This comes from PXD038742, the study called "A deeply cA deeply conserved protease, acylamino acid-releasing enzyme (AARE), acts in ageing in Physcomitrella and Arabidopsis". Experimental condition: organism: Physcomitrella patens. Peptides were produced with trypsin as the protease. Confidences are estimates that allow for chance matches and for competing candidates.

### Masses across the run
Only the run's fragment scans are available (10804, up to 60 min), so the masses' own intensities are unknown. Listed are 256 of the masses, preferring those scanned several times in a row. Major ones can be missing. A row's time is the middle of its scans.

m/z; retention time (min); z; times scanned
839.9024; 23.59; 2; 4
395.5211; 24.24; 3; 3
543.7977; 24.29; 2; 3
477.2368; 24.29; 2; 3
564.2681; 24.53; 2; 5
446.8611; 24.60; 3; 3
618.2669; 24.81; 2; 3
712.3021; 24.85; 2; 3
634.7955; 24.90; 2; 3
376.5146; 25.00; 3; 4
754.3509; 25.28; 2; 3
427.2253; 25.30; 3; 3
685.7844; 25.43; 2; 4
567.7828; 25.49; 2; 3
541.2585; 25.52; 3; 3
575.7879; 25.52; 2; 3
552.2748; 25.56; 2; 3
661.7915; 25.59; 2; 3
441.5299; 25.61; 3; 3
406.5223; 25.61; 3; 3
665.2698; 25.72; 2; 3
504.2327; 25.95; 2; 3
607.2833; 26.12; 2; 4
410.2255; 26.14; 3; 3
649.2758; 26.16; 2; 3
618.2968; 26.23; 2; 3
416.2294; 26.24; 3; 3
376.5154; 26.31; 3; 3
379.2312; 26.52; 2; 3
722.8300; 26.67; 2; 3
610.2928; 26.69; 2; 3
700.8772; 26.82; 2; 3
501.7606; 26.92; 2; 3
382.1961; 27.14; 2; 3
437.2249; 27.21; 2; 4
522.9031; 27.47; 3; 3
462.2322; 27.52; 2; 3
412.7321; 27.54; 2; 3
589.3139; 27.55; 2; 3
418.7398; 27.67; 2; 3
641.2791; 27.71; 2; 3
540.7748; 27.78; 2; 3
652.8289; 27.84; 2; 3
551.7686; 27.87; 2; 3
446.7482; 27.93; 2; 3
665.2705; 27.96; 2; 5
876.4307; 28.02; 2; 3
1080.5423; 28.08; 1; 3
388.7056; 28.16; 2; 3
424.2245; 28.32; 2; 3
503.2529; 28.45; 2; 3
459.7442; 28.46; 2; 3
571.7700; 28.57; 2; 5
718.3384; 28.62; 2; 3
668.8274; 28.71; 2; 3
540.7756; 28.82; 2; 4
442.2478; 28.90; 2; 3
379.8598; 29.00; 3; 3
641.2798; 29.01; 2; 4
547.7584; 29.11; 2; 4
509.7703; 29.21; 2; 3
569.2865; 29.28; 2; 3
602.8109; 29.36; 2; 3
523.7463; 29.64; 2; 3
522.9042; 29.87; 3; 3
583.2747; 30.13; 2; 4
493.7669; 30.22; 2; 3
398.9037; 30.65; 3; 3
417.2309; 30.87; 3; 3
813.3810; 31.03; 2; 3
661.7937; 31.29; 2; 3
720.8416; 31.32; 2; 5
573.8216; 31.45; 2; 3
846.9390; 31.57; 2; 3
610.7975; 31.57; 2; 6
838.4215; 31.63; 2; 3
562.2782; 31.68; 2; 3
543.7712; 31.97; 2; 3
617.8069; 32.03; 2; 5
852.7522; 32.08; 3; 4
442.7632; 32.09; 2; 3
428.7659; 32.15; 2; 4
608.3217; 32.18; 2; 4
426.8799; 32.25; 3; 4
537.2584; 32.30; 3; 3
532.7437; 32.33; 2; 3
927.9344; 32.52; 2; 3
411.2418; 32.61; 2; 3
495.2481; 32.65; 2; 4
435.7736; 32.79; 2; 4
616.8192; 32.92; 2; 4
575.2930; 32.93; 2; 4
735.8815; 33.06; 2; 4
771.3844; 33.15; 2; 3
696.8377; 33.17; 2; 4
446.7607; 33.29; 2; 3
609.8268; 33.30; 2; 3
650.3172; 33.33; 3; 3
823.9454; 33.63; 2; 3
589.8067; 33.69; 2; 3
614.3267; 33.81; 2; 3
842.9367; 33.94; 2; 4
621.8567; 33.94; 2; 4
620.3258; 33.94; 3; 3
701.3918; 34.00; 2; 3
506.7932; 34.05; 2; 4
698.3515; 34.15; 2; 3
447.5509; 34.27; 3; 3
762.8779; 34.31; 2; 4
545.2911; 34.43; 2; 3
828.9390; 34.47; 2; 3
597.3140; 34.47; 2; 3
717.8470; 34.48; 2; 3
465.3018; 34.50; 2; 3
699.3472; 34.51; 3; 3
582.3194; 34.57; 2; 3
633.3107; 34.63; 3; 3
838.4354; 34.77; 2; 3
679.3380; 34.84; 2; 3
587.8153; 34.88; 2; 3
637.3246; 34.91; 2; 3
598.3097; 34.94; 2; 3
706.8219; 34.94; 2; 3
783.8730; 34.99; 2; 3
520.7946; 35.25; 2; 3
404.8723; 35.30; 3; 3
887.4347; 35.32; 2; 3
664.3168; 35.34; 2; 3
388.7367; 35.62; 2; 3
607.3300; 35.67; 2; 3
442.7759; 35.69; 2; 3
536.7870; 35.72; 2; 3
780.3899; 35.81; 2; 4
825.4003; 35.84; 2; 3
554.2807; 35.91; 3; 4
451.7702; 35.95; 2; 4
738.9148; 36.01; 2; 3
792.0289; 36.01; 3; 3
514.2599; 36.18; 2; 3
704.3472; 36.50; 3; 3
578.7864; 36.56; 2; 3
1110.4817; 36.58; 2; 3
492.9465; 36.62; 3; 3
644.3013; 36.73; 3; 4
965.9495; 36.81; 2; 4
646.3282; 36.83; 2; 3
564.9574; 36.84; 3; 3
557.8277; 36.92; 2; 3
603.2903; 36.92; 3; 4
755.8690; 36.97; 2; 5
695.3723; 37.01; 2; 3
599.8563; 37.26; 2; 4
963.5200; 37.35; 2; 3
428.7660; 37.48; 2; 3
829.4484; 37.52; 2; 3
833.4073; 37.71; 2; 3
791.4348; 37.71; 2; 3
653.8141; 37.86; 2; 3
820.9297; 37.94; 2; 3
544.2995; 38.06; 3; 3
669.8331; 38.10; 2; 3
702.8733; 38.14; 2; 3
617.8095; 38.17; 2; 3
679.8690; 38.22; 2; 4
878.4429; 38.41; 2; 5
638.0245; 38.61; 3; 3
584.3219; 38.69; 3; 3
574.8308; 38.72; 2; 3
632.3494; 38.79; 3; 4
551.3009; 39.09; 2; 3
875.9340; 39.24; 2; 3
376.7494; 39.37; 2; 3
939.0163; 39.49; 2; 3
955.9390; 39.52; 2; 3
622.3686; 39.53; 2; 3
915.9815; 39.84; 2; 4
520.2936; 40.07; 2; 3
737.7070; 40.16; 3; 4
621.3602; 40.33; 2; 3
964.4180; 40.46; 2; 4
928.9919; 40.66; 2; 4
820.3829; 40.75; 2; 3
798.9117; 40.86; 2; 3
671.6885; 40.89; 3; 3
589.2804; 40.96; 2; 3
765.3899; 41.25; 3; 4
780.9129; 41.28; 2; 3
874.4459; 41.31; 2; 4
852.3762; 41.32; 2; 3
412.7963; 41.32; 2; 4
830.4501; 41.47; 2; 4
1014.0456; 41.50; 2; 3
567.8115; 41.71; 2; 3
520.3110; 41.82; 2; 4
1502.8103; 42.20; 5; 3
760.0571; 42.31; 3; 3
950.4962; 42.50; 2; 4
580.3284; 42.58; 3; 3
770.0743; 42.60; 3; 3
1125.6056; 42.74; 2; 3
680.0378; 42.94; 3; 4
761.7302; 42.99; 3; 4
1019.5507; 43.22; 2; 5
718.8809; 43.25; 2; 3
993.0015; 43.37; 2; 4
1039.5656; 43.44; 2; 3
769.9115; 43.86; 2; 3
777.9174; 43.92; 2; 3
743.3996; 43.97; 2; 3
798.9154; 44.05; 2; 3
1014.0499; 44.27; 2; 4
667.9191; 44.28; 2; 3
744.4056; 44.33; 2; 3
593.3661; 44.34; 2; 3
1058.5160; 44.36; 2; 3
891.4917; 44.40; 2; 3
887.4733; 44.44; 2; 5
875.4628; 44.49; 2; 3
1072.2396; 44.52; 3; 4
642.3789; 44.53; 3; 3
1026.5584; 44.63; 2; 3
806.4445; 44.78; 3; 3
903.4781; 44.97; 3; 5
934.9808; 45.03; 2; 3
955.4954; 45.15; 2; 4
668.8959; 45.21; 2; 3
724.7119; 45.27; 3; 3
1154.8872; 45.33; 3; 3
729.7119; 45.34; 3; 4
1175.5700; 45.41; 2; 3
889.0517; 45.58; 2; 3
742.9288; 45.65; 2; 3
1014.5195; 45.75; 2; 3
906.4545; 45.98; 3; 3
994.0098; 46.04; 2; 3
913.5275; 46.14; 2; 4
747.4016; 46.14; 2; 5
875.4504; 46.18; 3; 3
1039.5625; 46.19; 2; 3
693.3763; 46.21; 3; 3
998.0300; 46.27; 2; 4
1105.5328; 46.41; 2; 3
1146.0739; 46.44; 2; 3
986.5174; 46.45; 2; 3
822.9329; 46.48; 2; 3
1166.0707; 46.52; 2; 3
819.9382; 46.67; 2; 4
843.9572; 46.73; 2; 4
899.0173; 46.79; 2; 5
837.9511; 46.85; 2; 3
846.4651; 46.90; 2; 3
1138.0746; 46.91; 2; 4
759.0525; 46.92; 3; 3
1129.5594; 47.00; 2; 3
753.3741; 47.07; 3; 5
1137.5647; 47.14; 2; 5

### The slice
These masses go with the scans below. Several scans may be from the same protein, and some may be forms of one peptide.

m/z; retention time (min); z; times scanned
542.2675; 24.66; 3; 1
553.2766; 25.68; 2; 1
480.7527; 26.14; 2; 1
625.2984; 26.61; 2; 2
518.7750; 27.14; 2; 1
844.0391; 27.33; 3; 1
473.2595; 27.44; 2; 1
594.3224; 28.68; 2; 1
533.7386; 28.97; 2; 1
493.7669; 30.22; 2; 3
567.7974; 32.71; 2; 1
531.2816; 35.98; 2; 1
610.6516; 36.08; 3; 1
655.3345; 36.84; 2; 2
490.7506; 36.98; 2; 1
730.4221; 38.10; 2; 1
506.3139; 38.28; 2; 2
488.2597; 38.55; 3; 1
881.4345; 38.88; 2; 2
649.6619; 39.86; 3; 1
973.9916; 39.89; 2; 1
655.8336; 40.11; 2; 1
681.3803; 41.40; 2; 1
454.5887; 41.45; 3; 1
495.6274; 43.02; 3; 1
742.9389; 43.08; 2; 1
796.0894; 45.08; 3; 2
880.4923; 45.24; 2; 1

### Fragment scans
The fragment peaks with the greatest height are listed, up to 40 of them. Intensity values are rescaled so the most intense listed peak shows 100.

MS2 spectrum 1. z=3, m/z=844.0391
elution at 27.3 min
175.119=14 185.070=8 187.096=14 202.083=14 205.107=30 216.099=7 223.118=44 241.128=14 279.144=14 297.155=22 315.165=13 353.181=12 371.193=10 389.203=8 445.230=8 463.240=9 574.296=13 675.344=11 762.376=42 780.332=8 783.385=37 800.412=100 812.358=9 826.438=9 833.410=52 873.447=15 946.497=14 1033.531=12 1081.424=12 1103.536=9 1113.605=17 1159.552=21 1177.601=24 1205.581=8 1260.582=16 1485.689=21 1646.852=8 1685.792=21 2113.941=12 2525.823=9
Matches:
* SNSQPASHGASGDEGDSLASTNSTPR, probability 90%
Matched peaks:
- 175.119: y1
- 202.083: b2
- 216.099: internal GAS
- 297.155: internal QPA
- 574.296: y5
- 675.344: y6
- 762.376: y7
- 833.410: y8
- 946.497: y9
- 1033.531: y10
- 1205.581: y12
- 2113.941: y22

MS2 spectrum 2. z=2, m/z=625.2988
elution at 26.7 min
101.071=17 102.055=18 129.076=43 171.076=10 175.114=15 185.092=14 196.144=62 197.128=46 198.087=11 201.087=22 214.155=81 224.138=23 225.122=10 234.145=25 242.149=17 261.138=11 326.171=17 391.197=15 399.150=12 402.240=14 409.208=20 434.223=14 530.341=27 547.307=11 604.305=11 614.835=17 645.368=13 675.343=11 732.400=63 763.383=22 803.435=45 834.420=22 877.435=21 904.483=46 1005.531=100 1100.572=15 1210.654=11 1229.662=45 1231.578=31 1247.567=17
Matches:
* QSAEASELAESK, probability 90%
Matched peaks:
- 101.071: a1
- 102.055: immonium E
- 198.087: b2-H2O
- 234.145: y2
- 399.150: b4-NH3
- 434.223: y4
- 547.307: y5
- 763.383: y7
- 834.420: y8
Probable co-eluting peptide: QITTASDNLRK, charge 2, m/z 623.84; its peaks: b2 242.149, y4 530.341, y5 645.368, y6 732.400, y7 803.435, y8 904.483, y9 1005.531, b10 1100.572

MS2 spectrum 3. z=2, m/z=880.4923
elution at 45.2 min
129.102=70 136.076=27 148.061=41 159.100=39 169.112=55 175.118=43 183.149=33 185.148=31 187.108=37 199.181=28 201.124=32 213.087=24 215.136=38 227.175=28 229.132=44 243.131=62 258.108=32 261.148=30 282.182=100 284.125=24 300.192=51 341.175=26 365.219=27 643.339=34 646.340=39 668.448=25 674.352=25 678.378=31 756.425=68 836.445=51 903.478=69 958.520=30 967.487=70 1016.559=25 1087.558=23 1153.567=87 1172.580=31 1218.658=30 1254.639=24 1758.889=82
Matches:
* VSLLETTIGSLKQELE, probability 99%
Matched peaks:
- 148.061: y1
- 187.108: b2
- 243.131: y2-H2O
- 261.148: y2
- 282.182: b3-H2O
- 300.192: b3
- 646.340: y5
- 674.352: y12^2
- 903.478: y8
- 1016.559: y9
- 1218.658: y11

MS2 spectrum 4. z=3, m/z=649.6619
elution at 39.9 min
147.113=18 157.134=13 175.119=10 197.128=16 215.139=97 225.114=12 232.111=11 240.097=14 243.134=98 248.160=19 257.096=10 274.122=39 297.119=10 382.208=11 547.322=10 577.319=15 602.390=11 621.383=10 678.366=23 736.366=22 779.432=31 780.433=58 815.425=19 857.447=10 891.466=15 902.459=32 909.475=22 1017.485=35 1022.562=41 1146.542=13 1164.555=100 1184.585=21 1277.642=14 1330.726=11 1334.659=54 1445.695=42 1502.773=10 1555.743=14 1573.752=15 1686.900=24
Matches:
* LEIEQGIFDSHTSELTK, probability 99%
Matched peaks:
- 147.113: y1
- 215.139: a2
- 243.134: b2
- 248.160: y2
- 577.319: y5
- 678.366: y6
- 815.425: y7
- 902.459: y8
- 1017.485: y9
- 1146.542: y10-H2O
- 1164.555: y10
- 1277.642: y11
- 1334.659: y12
- 1445.695: y13-NH3
- 1573.752: y14-H2O

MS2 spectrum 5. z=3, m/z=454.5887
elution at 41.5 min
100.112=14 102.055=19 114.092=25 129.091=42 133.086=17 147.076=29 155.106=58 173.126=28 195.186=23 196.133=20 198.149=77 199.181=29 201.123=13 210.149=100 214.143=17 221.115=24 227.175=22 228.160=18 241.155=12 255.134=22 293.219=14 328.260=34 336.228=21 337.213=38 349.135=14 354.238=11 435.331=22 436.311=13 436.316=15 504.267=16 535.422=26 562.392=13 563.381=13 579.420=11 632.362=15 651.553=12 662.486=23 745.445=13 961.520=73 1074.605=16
Matches:
* SSLISEIKDLEK, probability 90%
Matched peaks:
- 102.055: immonium E
- 147.076: a2
- 504.267: y4
- 632.362: y5
- 745.445: y6
- 961.520: y8
- 1074.605: y9

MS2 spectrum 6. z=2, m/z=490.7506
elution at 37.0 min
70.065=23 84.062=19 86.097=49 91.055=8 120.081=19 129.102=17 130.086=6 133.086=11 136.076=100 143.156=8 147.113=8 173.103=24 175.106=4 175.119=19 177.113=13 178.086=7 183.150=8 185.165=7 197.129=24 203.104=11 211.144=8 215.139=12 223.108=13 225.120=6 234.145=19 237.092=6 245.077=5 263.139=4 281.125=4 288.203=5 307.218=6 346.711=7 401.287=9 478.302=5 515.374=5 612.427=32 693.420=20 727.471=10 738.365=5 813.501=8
Matches:
* ELEDFLSK, probability 65%
* anything else, probability 35%
Matched peaks:
- 86.097: immonium L/I
- 120.081: immonium F
- 129.102: y1-H2O
- 130.086: y1-NH3
- 147.113: y1
- 215.139: a2
- 225.120: b2-H2O
- 234.145: y2
- 738.365: y6

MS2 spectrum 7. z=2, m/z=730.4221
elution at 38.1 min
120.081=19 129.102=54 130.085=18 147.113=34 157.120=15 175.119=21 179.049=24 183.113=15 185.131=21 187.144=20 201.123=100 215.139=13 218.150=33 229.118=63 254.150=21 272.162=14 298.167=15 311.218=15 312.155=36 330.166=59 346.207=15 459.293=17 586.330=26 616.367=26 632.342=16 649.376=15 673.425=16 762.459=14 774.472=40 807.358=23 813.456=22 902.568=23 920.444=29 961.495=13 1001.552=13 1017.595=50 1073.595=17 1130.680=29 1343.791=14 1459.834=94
Matches:
* DLTLDKTTLLQAK, probability 99%
Matched peaks:
- 129.102: y1-H2O
- 130.085: y1-NH3
- 147.113: y1
- 187.144: internal LT-CO
- 201.123: a2
- 215.139: internal LT
- 218.150: y2
- 229.118: b2
- 312.155: b3-H2O
- 330.166: b3
- 346.207: y3
- 459.293: y4
- 616.367: y11^2
- 673.425: y6
- 774.472: y7
- 902.568: y8
- 1001.552: b9
- 1017.595: y9
- 1130.680: y10
- 1459.834: p

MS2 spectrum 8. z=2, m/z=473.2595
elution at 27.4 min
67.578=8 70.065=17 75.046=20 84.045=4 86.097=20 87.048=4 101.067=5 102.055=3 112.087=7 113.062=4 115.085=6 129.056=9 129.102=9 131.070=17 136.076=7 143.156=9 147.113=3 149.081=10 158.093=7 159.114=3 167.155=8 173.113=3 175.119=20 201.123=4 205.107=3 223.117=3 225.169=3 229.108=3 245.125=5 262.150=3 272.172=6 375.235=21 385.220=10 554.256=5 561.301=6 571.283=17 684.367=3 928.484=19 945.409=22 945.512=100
Matches:
* RLDADLSR, probability 99%
Matched peaks:
- 86.097: immonium L/I
- 112.087: immonium R-NH3
- 158.093: y1-NH3
- 175.119: y1
- 245.125: y2-NH3
- 262.150: y2
- 375.235: y3
- 385.220: b3
- 554.256: b5-NH3
- 561.301: y5
- 571.283: b5
- 684.367: b6
- 945.512: p

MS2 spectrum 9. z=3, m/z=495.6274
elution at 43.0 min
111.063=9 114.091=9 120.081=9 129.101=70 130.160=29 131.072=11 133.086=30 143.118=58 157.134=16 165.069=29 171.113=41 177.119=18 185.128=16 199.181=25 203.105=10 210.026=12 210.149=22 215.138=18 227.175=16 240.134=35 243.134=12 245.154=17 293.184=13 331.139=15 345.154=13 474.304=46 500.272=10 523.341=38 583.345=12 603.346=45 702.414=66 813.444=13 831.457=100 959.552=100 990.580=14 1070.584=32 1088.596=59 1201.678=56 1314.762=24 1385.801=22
Matches:
* VAILEKEVESLVR, probability 99%
Matched peaks:
- 143.118: a2
- 157.134: internal AI-CO
- 171.113: b2
- 185.128: internal AI
- 199.181: internal IL-CO
- 215.138: internal LE-CO
- 227.175: internal IL
- 243.134: internal LE
- 474.304: y4
- 500.272: internal LEKE
- 603.346: y5
- 702.414: y6
- 813.444: y7-H2O
- 831.457: y7
- 959.552: y8
- 1070.584: y9-H2O
- 1088.596: y9
- 1201.678: y10
- 1314.762: y11
- 1385.801: y12

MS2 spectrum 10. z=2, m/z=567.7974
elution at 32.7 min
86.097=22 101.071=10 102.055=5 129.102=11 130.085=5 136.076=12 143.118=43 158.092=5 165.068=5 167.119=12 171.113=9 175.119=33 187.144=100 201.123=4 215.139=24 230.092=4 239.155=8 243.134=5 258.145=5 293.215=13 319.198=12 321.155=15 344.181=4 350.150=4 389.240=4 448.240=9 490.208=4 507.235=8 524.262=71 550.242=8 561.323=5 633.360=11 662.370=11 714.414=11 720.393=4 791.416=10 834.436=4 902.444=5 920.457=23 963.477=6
Matches:
* TLEETLETAK, probability 99%
Matched peaks:
- 86.097: immonium L/I
- 102.055: immonium E
- 129.102: y1-H2O
- 130.085: y1-NH3
- 187.144: a2
- 201.123: y2-NH3
- 215.139: b2
- 243.134: internal LE
- 319.198: y3
- 344.181: b3
- 448.240: y4
- 561.323: y5
- 662.370: y6
- 791.416: y7
- 902.444: y8-H2O
- 920.457: y8

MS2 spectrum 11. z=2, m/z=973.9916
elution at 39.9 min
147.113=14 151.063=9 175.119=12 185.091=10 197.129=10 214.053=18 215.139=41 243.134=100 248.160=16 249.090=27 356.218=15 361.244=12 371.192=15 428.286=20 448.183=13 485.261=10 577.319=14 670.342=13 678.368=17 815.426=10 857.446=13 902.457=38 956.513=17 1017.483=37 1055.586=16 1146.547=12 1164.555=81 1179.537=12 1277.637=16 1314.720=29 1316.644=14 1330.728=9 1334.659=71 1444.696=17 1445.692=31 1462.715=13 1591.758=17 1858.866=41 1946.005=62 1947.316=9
Same neutral mass as scan 4, at another charge and at about the same time. Recurring here: that scan's y5, y6, y7, y8, y9, y10, y11 and y12.
Matches:
* LEIEQGIFDSHTSELTK, probability 99%
Matched peaks:
- 147.113: y1
- 215.139: a2
- 243.134: b2
- 248.160: y2
- 356.218: b3
- 361.244: y3
- 371.192: internal IEQ
- 485.261: b4
- 577.319: y5
- 670.342: b6
- 678.368: y6
- 815.426: y7
- 902.457: y8
- 1017.483: y9
- 1146.547: y10-H2O
- 1164.555: y10
- 1277.637: y11
- 1316.644: y12-H2O
- 1334.659: y12
- 1444.696: y13-H2O
- 1445.692: y13-NH3
- 1462.715: y13
- 1591.758: y14

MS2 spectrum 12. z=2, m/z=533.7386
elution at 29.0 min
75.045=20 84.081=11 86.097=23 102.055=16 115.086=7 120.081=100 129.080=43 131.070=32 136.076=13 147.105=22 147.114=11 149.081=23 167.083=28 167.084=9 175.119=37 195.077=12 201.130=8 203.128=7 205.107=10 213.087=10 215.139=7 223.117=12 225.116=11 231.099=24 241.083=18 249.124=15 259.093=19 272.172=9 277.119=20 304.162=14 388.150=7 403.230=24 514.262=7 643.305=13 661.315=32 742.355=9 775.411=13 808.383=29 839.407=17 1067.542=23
Matches:
* EEFEEVER, probability 99%
Matched peaks:
- 102.055: a1
- 120.081: immonium F
- 175.119: y1
- 231.099: a2
- 241.083: b2-H2O
- 249.124: internal EF-CO
- 259.093: b2
- 277.119: internal EF
- 304.162: y2
- 388.150: b3-H2O
- 403.230: y3
- 514.262: y4-H2O
- 643.305: y5-H2O
- 661.315: y5
- 808.383: y6

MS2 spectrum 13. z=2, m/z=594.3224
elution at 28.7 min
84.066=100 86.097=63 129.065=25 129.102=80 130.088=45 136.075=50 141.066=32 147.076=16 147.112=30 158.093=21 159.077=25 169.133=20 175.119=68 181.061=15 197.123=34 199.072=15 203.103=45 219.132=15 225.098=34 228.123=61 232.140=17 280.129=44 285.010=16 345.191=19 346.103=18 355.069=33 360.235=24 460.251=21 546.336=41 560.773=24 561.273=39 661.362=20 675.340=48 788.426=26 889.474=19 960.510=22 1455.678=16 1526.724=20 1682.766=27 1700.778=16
Matches:
* LNATISQPTSR, probability 99%
Matched peaks:
- 86.097: immonium L/I
- 158.093: y1-NH3
- 175.119: y1
- 345.191: y3-H2O
- 460.251: y4
- 675.340: y6
- 788.426: y7
- 889.474: y8
- 960.510: y9

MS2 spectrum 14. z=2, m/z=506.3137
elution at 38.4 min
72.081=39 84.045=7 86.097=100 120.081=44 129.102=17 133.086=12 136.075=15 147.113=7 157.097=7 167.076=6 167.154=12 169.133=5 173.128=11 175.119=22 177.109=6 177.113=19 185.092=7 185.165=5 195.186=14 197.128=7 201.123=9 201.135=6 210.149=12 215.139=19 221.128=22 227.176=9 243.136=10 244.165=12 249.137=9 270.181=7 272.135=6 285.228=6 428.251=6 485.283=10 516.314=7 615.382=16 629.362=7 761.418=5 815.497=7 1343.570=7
Matches:
* VPSIVVLER, probability 98%
Matched peaks:
- 72.081: immonium V
- 84.045: immonium E-H2O
- 86.097: immonium L/I
- 169.133: a2
- 175.119: y1
- 197.128: b2
- 516.314: y4
- 615.382: y5
- 815.497: y7

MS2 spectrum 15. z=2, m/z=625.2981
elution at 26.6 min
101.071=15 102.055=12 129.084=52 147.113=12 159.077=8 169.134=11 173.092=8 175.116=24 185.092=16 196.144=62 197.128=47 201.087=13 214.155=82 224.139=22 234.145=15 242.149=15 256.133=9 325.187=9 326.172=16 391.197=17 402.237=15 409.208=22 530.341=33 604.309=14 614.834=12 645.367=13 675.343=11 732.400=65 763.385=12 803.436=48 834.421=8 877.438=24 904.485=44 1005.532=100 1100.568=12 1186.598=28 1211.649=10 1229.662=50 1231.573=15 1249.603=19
Same precursor as scan 2 and at about the same time. Recurring here: that scan's y2, y7 and y8.
Matches:
* QSAEASELAESK, probability 90%
Matched peaks:
- 101.071: a1
- 102.055: immonium E
- 147.113: y1
- 234.145: y2
- 409.208: y8-NH3^2
- 763.385: y7
- 834.421: y8
Probable co-eluting peptide: QITTASDNLRK, charge 2, m/z 623.84; its peaks: b2 242.149, y4 530.341, y5 645.367, y6 732.400, y7 803.436, y8 904.485, y9 1005.532, b10 1100.568

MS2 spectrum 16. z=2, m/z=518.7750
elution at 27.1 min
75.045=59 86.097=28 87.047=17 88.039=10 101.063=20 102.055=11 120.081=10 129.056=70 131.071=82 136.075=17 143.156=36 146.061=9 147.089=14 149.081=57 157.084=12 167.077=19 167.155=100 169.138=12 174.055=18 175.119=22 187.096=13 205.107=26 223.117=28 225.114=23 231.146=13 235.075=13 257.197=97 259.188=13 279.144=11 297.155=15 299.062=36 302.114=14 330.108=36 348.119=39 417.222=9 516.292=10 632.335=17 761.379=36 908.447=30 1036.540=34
Matches:
* KFEELQSR, probability 90%
Matched peaks:
- 86.097: immonium L/I
- 102.055: immonium E
- 120.081: immonium F
- 175.119: y1
- 632.335: y5
- 761.379: y6
- 908.447: y7
- 1036.540: p

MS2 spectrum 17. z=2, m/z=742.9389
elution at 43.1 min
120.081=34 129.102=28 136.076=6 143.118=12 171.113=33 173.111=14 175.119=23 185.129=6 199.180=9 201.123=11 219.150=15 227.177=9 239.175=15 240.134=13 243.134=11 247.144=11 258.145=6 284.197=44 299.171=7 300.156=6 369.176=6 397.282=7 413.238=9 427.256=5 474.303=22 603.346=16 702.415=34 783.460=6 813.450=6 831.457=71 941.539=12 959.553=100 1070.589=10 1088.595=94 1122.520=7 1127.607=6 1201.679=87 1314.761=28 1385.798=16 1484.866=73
The same neutral mass as scan 9, at another charge and at about the same time. Recurring here: scan 9's y5, y6, y7, y8, y9, y10, y11 and y12.
Matches:
* VAILEKEVESLVR, probability 99%
Matched peaks:
- 143.118: a2
- 171.113: b2
- 175.119: y1
- 185.129: internal AI
- 199.180: internal IL-CO
- 201.123: internal SL
- 227.177: internal IL
- 240.134: internal EK-H2O
- 243.134: internal LE
- 258.145: internal EK
- 284.197: b3
- 397.282: b4
- 427.256: internal AILE
- 474.303: y4
- 603.346: y5
- 702.415: y6
- 783.460: b7
- 813.450: y7-H2O
- 831.457: y7
- 941.539: y8-H2O
- 959.553: y8
- 1070.589: y9-H2O
- 1088.595: y9
- 1201.679: y10
- 1314.761: y11
- 1385.798: y12
- 1484.866: p

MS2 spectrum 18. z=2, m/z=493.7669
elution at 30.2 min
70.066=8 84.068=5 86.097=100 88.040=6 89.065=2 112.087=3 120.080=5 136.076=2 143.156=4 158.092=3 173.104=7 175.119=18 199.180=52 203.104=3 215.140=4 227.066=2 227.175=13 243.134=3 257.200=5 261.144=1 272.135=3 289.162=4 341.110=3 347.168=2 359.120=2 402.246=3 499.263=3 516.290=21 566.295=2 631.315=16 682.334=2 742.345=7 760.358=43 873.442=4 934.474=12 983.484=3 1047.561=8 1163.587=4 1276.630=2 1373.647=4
Matches:
* LLEDNLNR, probability 99%
Matched peaks:
- 86.097: immonium L/I
- 88.040: immonium D
- 112.087: immonium R-NH3
- 158.092: y1-NH3
- 175.119: y1
- 199.180: a2
- 215.140: internal LE-CO
- 227.175: b2
- 243.134: internal LE
- 272.135: y2-NH3
- 289.162: y2
- 341.110: internal EDN-H2O
- 359.120: internal EDN
- 402.246: y3
- 499.263: y4-NH3
- 516.290: y4
- 631.315: y5
- 742.345: y6-H2O
- 760.358: y6
- 873.442: y7

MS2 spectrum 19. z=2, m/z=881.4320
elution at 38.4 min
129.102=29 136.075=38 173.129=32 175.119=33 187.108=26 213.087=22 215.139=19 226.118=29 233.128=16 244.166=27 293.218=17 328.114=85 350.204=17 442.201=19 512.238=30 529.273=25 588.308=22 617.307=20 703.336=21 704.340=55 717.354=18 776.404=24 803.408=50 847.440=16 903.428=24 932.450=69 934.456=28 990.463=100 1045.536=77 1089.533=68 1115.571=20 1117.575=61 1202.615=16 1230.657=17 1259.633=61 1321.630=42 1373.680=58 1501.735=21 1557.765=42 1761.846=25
Matches:
* YPQNGLVSWEASASPR, probability 99%
Matched peaks:
- 136.075: immonium Y
- 175.119: y1
- 233.128: a2
- 588.308: y6
- 717.354: y7
- 903.428: y8
- 990.463: y9
- 1089.533: y10
- 1202.615: y11
- 1259.633: y12
- 1373.680: y13
- 1501.735: y14
- 1761.846: p

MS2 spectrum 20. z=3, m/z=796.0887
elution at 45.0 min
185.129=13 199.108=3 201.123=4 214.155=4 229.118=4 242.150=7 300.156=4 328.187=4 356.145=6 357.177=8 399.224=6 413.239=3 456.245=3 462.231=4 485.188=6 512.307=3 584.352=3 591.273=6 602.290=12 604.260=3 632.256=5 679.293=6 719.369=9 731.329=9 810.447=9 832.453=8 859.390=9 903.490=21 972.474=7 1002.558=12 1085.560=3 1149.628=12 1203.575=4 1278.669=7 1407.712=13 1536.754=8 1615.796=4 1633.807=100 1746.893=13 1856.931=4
Matches:
* ALVDLQIPEEEFVALKEEASR, probability 99%
Matched peaks:
- 185.129: b2
- 201.123: internal DL-CO
- 214.155: internal LQ-CO
- 229.118: internal DL
- 242.150: internal LQ
- 328.187: internal LVD
- 356.145: internal PEE
- 357.177: internal DLQ
- 399.224: b4
- 456.245: internal VDLQ
- 462.231: y4
- 485.188: internal PEEE
- 512.307: b5
- 591.273: y5
- 632.256: internal PEEEF
- 719.369: y6
- 832.453: y7
- 903.490: y8
- 1002.558: y9
- 1149.628: y10
- 1278.669: y11
- 1407.712: y12
- 1536.754: y13
- 1615.796: y14-H2O
- 1633.807: y14
- 1746.893: y15
- 1856.931: y16-H2O
Probable co-eluting peptide: TGSVEAIETSLDVLIQEPENSR, charge 3, m/z 796.40; its peaks: y5 602.290, y6 731.329, y7 859.390, y8 972.474, y9 1085.560, b12 1203.575

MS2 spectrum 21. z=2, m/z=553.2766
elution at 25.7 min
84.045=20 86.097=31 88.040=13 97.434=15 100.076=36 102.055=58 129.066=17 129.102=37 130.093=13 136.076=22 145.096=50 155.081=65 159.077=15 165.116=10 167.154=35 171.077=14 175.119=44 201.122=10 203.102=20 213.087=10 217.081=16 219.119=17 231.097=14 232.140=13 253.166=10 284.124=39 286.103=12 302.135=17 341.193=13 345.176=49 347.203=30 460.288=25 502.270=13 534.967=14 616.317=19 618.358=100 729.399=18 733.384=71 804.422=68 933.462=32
Matches:
* ATEADGTLATR, probability 99%
Matched peaks:
- 84.045: immonium E-H2O
- 86.097: immonium L/I
- 88.040: immonium D
- 102.055: immonium E
- 145.096: a2
- 155.081: b2-H2O
- 159.077: internal GT
- 175.119: y1
- 203.102: internal TE-CO
- 213.087: internal TE-H2O
- 231.097: internal TE
- 284.124: b3-H2O
- 302.135: b3
- 347.203: y3
- 460.288: y4
- 618.358: y6
- 733.384: y7
- 804.422: y8
- 933.462: y9

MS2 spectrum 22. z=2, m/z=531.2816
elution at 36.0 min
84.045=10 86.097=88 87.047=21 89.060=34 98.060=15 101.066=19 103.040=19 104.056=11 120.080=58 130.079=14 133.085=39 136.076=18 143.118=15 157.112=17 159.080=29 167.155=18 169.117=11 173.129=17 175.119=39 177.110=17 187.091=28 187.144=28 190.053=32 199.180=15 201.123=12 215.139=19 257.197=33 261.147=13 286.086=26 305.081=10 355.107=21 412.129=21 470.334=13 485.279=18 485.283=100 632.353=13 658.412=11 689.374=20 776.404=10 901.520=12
Matches:
* (ac)-M(ox)DVSTPLIK, probability 45%
* anything else, probability 55%
Matched peaks:
- 86.097: immonium L/I
- 104.056: immonium M
- 190.053: b1
- 305.081: b2
- 470.334: y4
- 658.412: y6

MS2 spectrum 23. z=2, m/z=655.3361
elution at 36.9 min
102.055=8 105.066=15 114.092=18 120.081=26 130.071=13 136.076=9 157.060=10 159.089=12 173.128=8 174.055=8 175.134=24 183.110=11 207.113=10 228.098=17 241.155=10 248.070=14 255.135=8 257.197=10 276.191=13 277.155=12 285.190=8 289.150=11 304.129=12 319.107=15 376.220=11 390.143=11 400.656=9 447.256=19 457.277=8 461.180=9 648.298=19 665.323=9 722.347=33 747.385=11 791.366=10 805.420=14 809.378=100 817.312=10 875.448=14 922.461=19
Matches:
* FSSLQEELSAAK, probability 90%
Matched peaks:
- 102.055: immonium E
- 120.081: immonium F
- 207.113: a2
- 304.129: b3-H2O
- 376.220: y4
- 747.385: y7
- 875.448: y8

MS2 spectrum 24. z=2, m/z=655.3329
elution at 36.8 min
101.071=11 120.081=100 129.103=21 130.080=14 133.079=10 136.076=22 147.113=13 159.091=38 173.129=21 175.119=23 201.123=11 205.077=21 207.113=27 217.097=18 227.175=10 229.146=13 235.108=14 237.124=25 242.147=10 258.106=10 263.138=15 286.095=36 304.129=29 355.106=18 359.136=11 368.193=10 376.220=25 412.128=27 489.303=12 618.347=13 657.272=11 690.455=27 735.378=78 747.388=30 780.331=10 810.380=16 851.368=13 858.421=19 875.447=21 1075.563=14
Same precursor as scan 23 and at about the same time. Shared peaks include that scan's y4, y7 and y8.
Matches:
* FSSLQEELSAAK, probability 99%
Matched peaks:
- 101.071: immonium Q
- 120.081: immonium F
- 129.103: y1-H2O
- 147.113: y1
- 201.123: y2-NH3
- 207.113: a2
- 217.097: b2-H2O
- 235.108: b2
- 304.129: b3-H2O
- 376.220: y4
- 489.303: y5
- 618.347: y6
- 747.388: y7
- 858.421: y8-NH3
- 875.447: y8
- 1075.563: y10

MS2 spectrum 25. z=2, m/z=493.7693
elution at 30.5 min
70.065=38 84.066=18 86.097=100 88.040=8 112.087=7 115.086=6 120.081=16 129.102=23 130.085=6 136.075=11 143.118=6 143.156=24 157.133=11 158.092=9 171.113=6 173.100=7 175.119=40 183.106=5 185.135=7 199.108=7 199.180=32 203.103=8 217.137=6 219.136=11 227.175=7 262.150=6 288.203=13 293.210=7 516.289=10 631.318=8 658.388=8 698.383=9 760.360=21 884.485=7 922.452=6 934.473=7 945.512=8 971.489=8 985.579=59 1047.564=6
Same precursor as scan 18 and at about the same time. Shared peaks include that scan's b2, y1, y4, y5 and y6.
Matches:
* LLEDNLNR, probability 98%
Matched peaks:
- 86.097: immonium L/I
- 88.040: immonium D
- 112.087: immonium R-NH3
- 158.092: y1-NH3
- 175.119: y1
- 199.180: a2
- 227.175: b2
- 516.289: y4
- 631.318: y5
- 760.360: y6

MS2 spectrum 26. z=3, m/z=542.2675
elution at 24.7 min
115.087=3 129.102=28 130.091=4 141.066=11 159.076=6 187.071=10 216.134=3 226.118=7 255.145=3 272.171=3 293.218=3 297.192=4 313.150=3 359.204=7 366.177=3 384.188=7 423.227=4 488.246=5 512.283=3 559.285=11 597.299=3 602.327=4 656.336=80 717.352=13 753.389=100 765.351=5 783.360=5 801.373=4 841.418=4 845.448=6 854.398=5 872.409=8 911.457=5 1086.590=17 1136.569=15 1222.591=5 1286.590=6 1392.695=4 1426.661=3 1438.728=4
Matches:
* ADSSKPQSAPPAESPR, probability 99%
Matched peaks:
- 159.076: a2
- 187.071: b2
- 216.134: internal SK
- 226.118: internal PQ
- 255.145: y2-NH3
- 272.171: y2
- 313.150: internal PQS
- 359.204: y3
- 384.188: internal PQSA
- 488.246: y4
- 559.285: y5
- 656.336: y6
- 753.389: y7
- 783.360: b8-H2O
- 801.373: b8
- 854.398: b9-H2O
- 872.409: b9
- 911.457: y9
- 1136.569: y11
- 1438.728: y14

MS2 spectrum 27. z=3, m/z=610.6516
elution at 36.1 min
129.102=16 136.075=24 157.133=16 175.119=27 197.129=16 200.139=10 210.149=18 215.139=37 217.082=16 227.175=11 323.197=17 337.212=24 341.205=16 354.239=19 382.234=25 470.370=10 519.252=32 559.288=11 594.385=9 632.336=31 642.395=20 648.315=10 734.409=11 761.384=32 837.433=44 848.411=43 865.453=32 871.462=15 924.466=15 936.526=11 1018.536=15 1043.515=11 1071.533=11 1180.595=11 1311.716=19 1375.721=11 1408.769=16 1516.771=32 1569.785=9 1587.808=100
Matches:
* ELAGLRENVSELSQER, probability 90%
Matched peaks:
- 175.119: y1
- 215.139: a2
- 217.082: internal SE
- 519.252: y4
- 632.336: y5
- 761.384: y6
- 848.411: y7
- 865.453: b8-H2O
- 1043.515: y9-H2O
- 1180.595: b11-H2O
- 1516.771: y13
- 1569.785: y14-H2O
- 1587.808: y14

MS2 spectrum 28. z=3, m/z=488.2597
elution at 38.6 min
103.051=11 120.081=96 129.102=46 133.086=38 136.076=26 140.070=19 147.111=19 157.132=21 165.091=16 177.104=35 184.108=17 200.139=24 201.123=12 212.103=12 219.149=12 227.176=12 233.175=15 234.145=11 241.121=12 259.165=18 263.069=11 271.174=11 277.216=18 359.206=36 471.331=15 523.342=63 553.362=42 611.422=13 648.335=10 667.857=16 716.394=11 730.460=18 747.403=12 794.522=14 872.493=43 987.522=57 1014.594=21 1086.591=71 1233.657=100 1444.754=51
Matches:
* QTFVDRVEALER, probability 98%
Matched peaks:
- 120.081: immonium F
- 212.103: b2-H2O
- 667.857: y11^2
- 716.394: y6
- 872.493: y7
- 987.522: y8
- 1086.591: y9
- 1233.657: y10

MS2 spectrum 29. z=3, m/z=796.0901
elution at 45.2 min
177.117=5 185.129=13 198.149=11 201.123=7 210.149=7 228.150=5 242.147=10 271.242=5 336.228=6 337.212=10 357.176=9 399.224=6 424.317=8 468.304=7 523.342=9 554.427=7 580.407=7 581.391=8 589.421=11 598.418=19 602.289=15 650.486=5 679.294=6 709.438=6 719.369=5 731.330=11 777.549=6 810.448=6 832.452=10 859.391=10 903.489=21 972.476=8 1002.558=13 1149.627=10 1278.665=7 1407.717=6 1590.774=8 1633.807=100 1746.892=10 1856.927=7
The same precursor as scan 20 and at about the same time. Recurring here: that scan's y7, y8, y9, y10, y11, y12, y14 and y15.
Matches:
* ALVDLQIPEEEFVALKEEASR, probability 99%
Matched peaks:
- 185.129: b2
- 357.176: internal DLQ
- 399.224: b4
- 719.369: y6
- 832.452: y7
- 903.489: y8
- 1002.558: y9
- 1149.627: y10
- 1278.665: y11
- 1407.717: y12
- 1633.807: y14
- 1746.892: y15
- 1856.927: y16-H2O
Probable co-eluting peptide: TGSVEAIETSLDVLIQEPENSR, charge 3, m/z 796.40; its peaks: y5 602.289, y6 731.330, y7 859.391, y8 972.476

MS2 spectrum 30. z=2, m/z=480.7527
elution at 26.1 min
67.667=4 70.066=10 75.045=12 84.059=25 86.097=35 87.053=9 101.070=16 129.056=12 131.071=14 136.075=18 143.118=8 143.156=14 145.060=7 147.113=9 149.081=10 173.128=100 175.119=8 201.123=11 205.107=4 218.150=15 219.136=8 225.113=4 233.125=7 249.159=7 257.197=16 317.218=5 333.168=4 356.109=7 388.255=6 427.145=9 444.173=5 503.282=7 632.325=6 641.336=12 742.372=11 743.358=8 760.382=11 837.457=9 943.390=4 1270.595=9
Matches:
* SIQEDAVAK, probability 99%
Matched peaks:
- 86.097: immonium L/I
- 101.070: immonium Q
- 147.113: y1
- 173.128: a2
- 201.123: b2
- 218.150: y2
- 317.218: y3
- 388.255: y4
- 444.173: internal QEDA
- 503.282: y5
- 632.325: y6
- 742.372: y7-H2O
- 743.358: b7
- 760.382: y7

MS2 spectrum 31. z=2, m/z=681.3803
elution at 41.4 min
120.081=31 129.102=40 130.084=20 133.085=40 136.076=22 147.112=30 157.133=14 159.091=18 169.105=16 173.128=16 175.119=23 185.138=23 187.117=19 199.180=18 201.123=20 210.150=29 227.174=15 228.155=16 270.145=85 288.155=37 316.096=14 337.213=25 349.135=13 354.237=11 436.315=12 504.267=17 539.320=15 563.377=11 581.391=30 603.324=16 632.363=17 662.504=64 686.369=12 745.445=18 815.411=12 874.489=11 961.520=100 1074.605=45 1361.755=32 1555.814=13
Same neutral mass as scan 5, in a different charge state and at about the same time. The peaks in common include that scan's y4, y5, y6, y8 and y9.
Matches:
* SSLISEIKDLEK, probability 99%
Matched peaks:
- 129.102: y1-H2O
- 147.112: y1
- 270.145: b3-H2O
- 288.155: b3
- 504.267: y4
- 632.363: y5
- 745.445: y6
- 874.489: y7
- 961.520: y8
- 1074.605: y9
- 1361.755: p

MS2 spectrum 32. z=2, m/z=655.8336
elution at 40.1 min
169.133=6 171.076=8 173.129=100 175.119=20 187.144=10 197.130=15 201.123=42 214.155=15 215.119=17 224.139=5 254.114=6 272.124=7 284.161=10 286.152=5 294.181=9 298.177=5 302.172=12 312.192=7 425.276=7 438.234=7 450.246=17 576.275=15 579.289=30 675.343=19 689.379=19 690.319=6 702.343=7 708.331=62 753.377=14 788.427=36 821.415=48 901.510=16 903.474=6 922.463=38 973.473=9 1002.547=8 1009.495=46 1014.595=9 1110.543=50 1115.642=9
Matches:
* SLTSTLEEFQR, probability 99%
Matched peaks:
- 173.129: a2
- 175.119: y1
- 201.123: b2
- 284.161: b3-H2O
- 286.152: y2-NH3
- 302.172: b3
- 450.246: y3
- 579.289: y4
- 690.319: y5-H2O
- 708.331: y5
- 821.415: y6
- 922.463: y7
- 1009.495: y8
- 1110.543: y9

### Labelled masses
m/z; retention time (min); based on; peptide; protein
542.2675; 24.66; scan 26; ADSSKPQSAPPAESPR; Uncharacterized protein (A0A2K1JV93)
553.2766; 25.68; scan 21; ATEADGTLATR; Uncharacterized protein (A0A2K1JV93)
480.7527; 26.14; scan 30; SIQEDAVAK; Uncharacterized protein (A0A2K1JV93)
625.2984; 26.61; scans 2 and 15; QSAEASELAESK; Uncharacterized protein (A0A2K1JV93)
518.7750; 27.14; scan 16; KFEELQSR; Uncharacterized protein (A0A2K1JV93)
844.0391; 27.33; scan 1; SNSQPASHGASGDEGDSLASTNSTPR; Uncharacterized protein (A0A2K1JV93)
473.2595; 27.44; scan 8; RLDADLSR; Uncharacterized protein (A0A2K1JV93)
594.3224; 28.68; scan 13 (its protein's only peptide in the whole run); LNATISQPTSR; TOG domain-containing protein (A0A2K1JVP8) (rests on one peptide)
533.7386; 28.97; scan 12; EEFEEVER; Uncharacterized protein (A0A2K1JV93)
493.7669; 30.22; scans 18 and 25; LLEDNLNR; Uncharacterized protein (A0A2K1JV93)
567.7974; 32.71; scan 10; TLEETLETAK; Uncharacterized protein (A0A2K1JV93)
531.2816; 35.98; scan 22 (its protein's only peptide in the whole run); (ac)-M(ox)DVSTPLIK (only a guess); Coatomer subunit zeta (A9RGL6), if the peptide is right (rests on one peptide)
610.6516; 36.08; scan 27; ELAGLRENVSELSQER; Uncharacterized protein (A0A2K1JV93)
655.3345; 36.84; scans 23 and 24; FSSLQEELSAAK; Uncharacterized protein (A0A2K1JV93)
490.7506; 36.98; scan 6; ELEDFLSK (uncertain); Uncharacterized protein (A0A2K1JV93), if the peptide is right
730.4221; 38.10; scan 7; DLTLDKTTLLQAK; Uncharacterized protein (A0A2K1JV93)
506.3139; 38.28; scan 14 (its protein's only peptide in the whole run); VPSIVVLER; arsenate reductase (glutathione/glutaredoxin) (A0A2K1L9X6) (rests on one peptide)
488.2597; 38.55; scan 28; QTFVDRVEALER; Uncharacterized protein (A0A2K1JV93)
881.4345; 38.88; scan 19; YPQNGLVSWEASASPR; Uncharacterized protein (A0A2K1JV93)
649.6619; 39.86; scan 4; LEIEQGIFDSHTSELTK; Uncharacterized protein (A0A2K1JV93)
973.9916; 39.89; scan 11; LEIEQGIFDSHTSELTK; Uncharacterized protein (A0A2K1JV93)
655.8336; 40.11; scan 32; SLTSTLEEFQR; Uncharacterized protein (A0A2K1JV93)
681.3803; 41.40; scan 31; SSLISEIKDLEK; Uncharacterized protein (A0A2K1JV93)
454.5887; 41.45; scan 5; SSLISEIKDLEK; Uncharacterized protein (A0A2K1JV93)
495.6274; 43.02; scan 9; VAILEKEVESLVR; Uncharacterized protein (A0A2K1JV93)
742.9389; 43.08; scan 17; VAILEKEVESLVR; Uncharacterized protein (A0A2K1JV93)
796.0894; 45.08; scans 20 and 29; ALVDLQIPEEEFVALKEEASR; Uncharacterized protein (A0A2K1JV93)
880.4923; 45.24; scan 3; VSLLETTIGSLKQELE; Uncharacterized protein (A0A2K1JV93)

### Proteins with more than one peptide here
- Scans 1, 2, 3, 4, 5, 7, 8, 9, 10, 11, 12, 15, 16, 17, 18, 19, 20, 21, 23, 24, 25, 26, 27, 28, 29, 30, 31 and 32: 21 peptides of Uncharacterized protein (LOC112288657, A0A2K1JV93, Physcomitrium patens). These scans cover residues 44-85, 108-123, 215-226, 299-306, 315-327, 418-430, 474-500, 516-523, 536-547, 558-578, 634-641, 728-752, 757-768, 797-807, 822-833, 843-867 and 964-973 of its 1029 residues. Scan 6 may belong here too.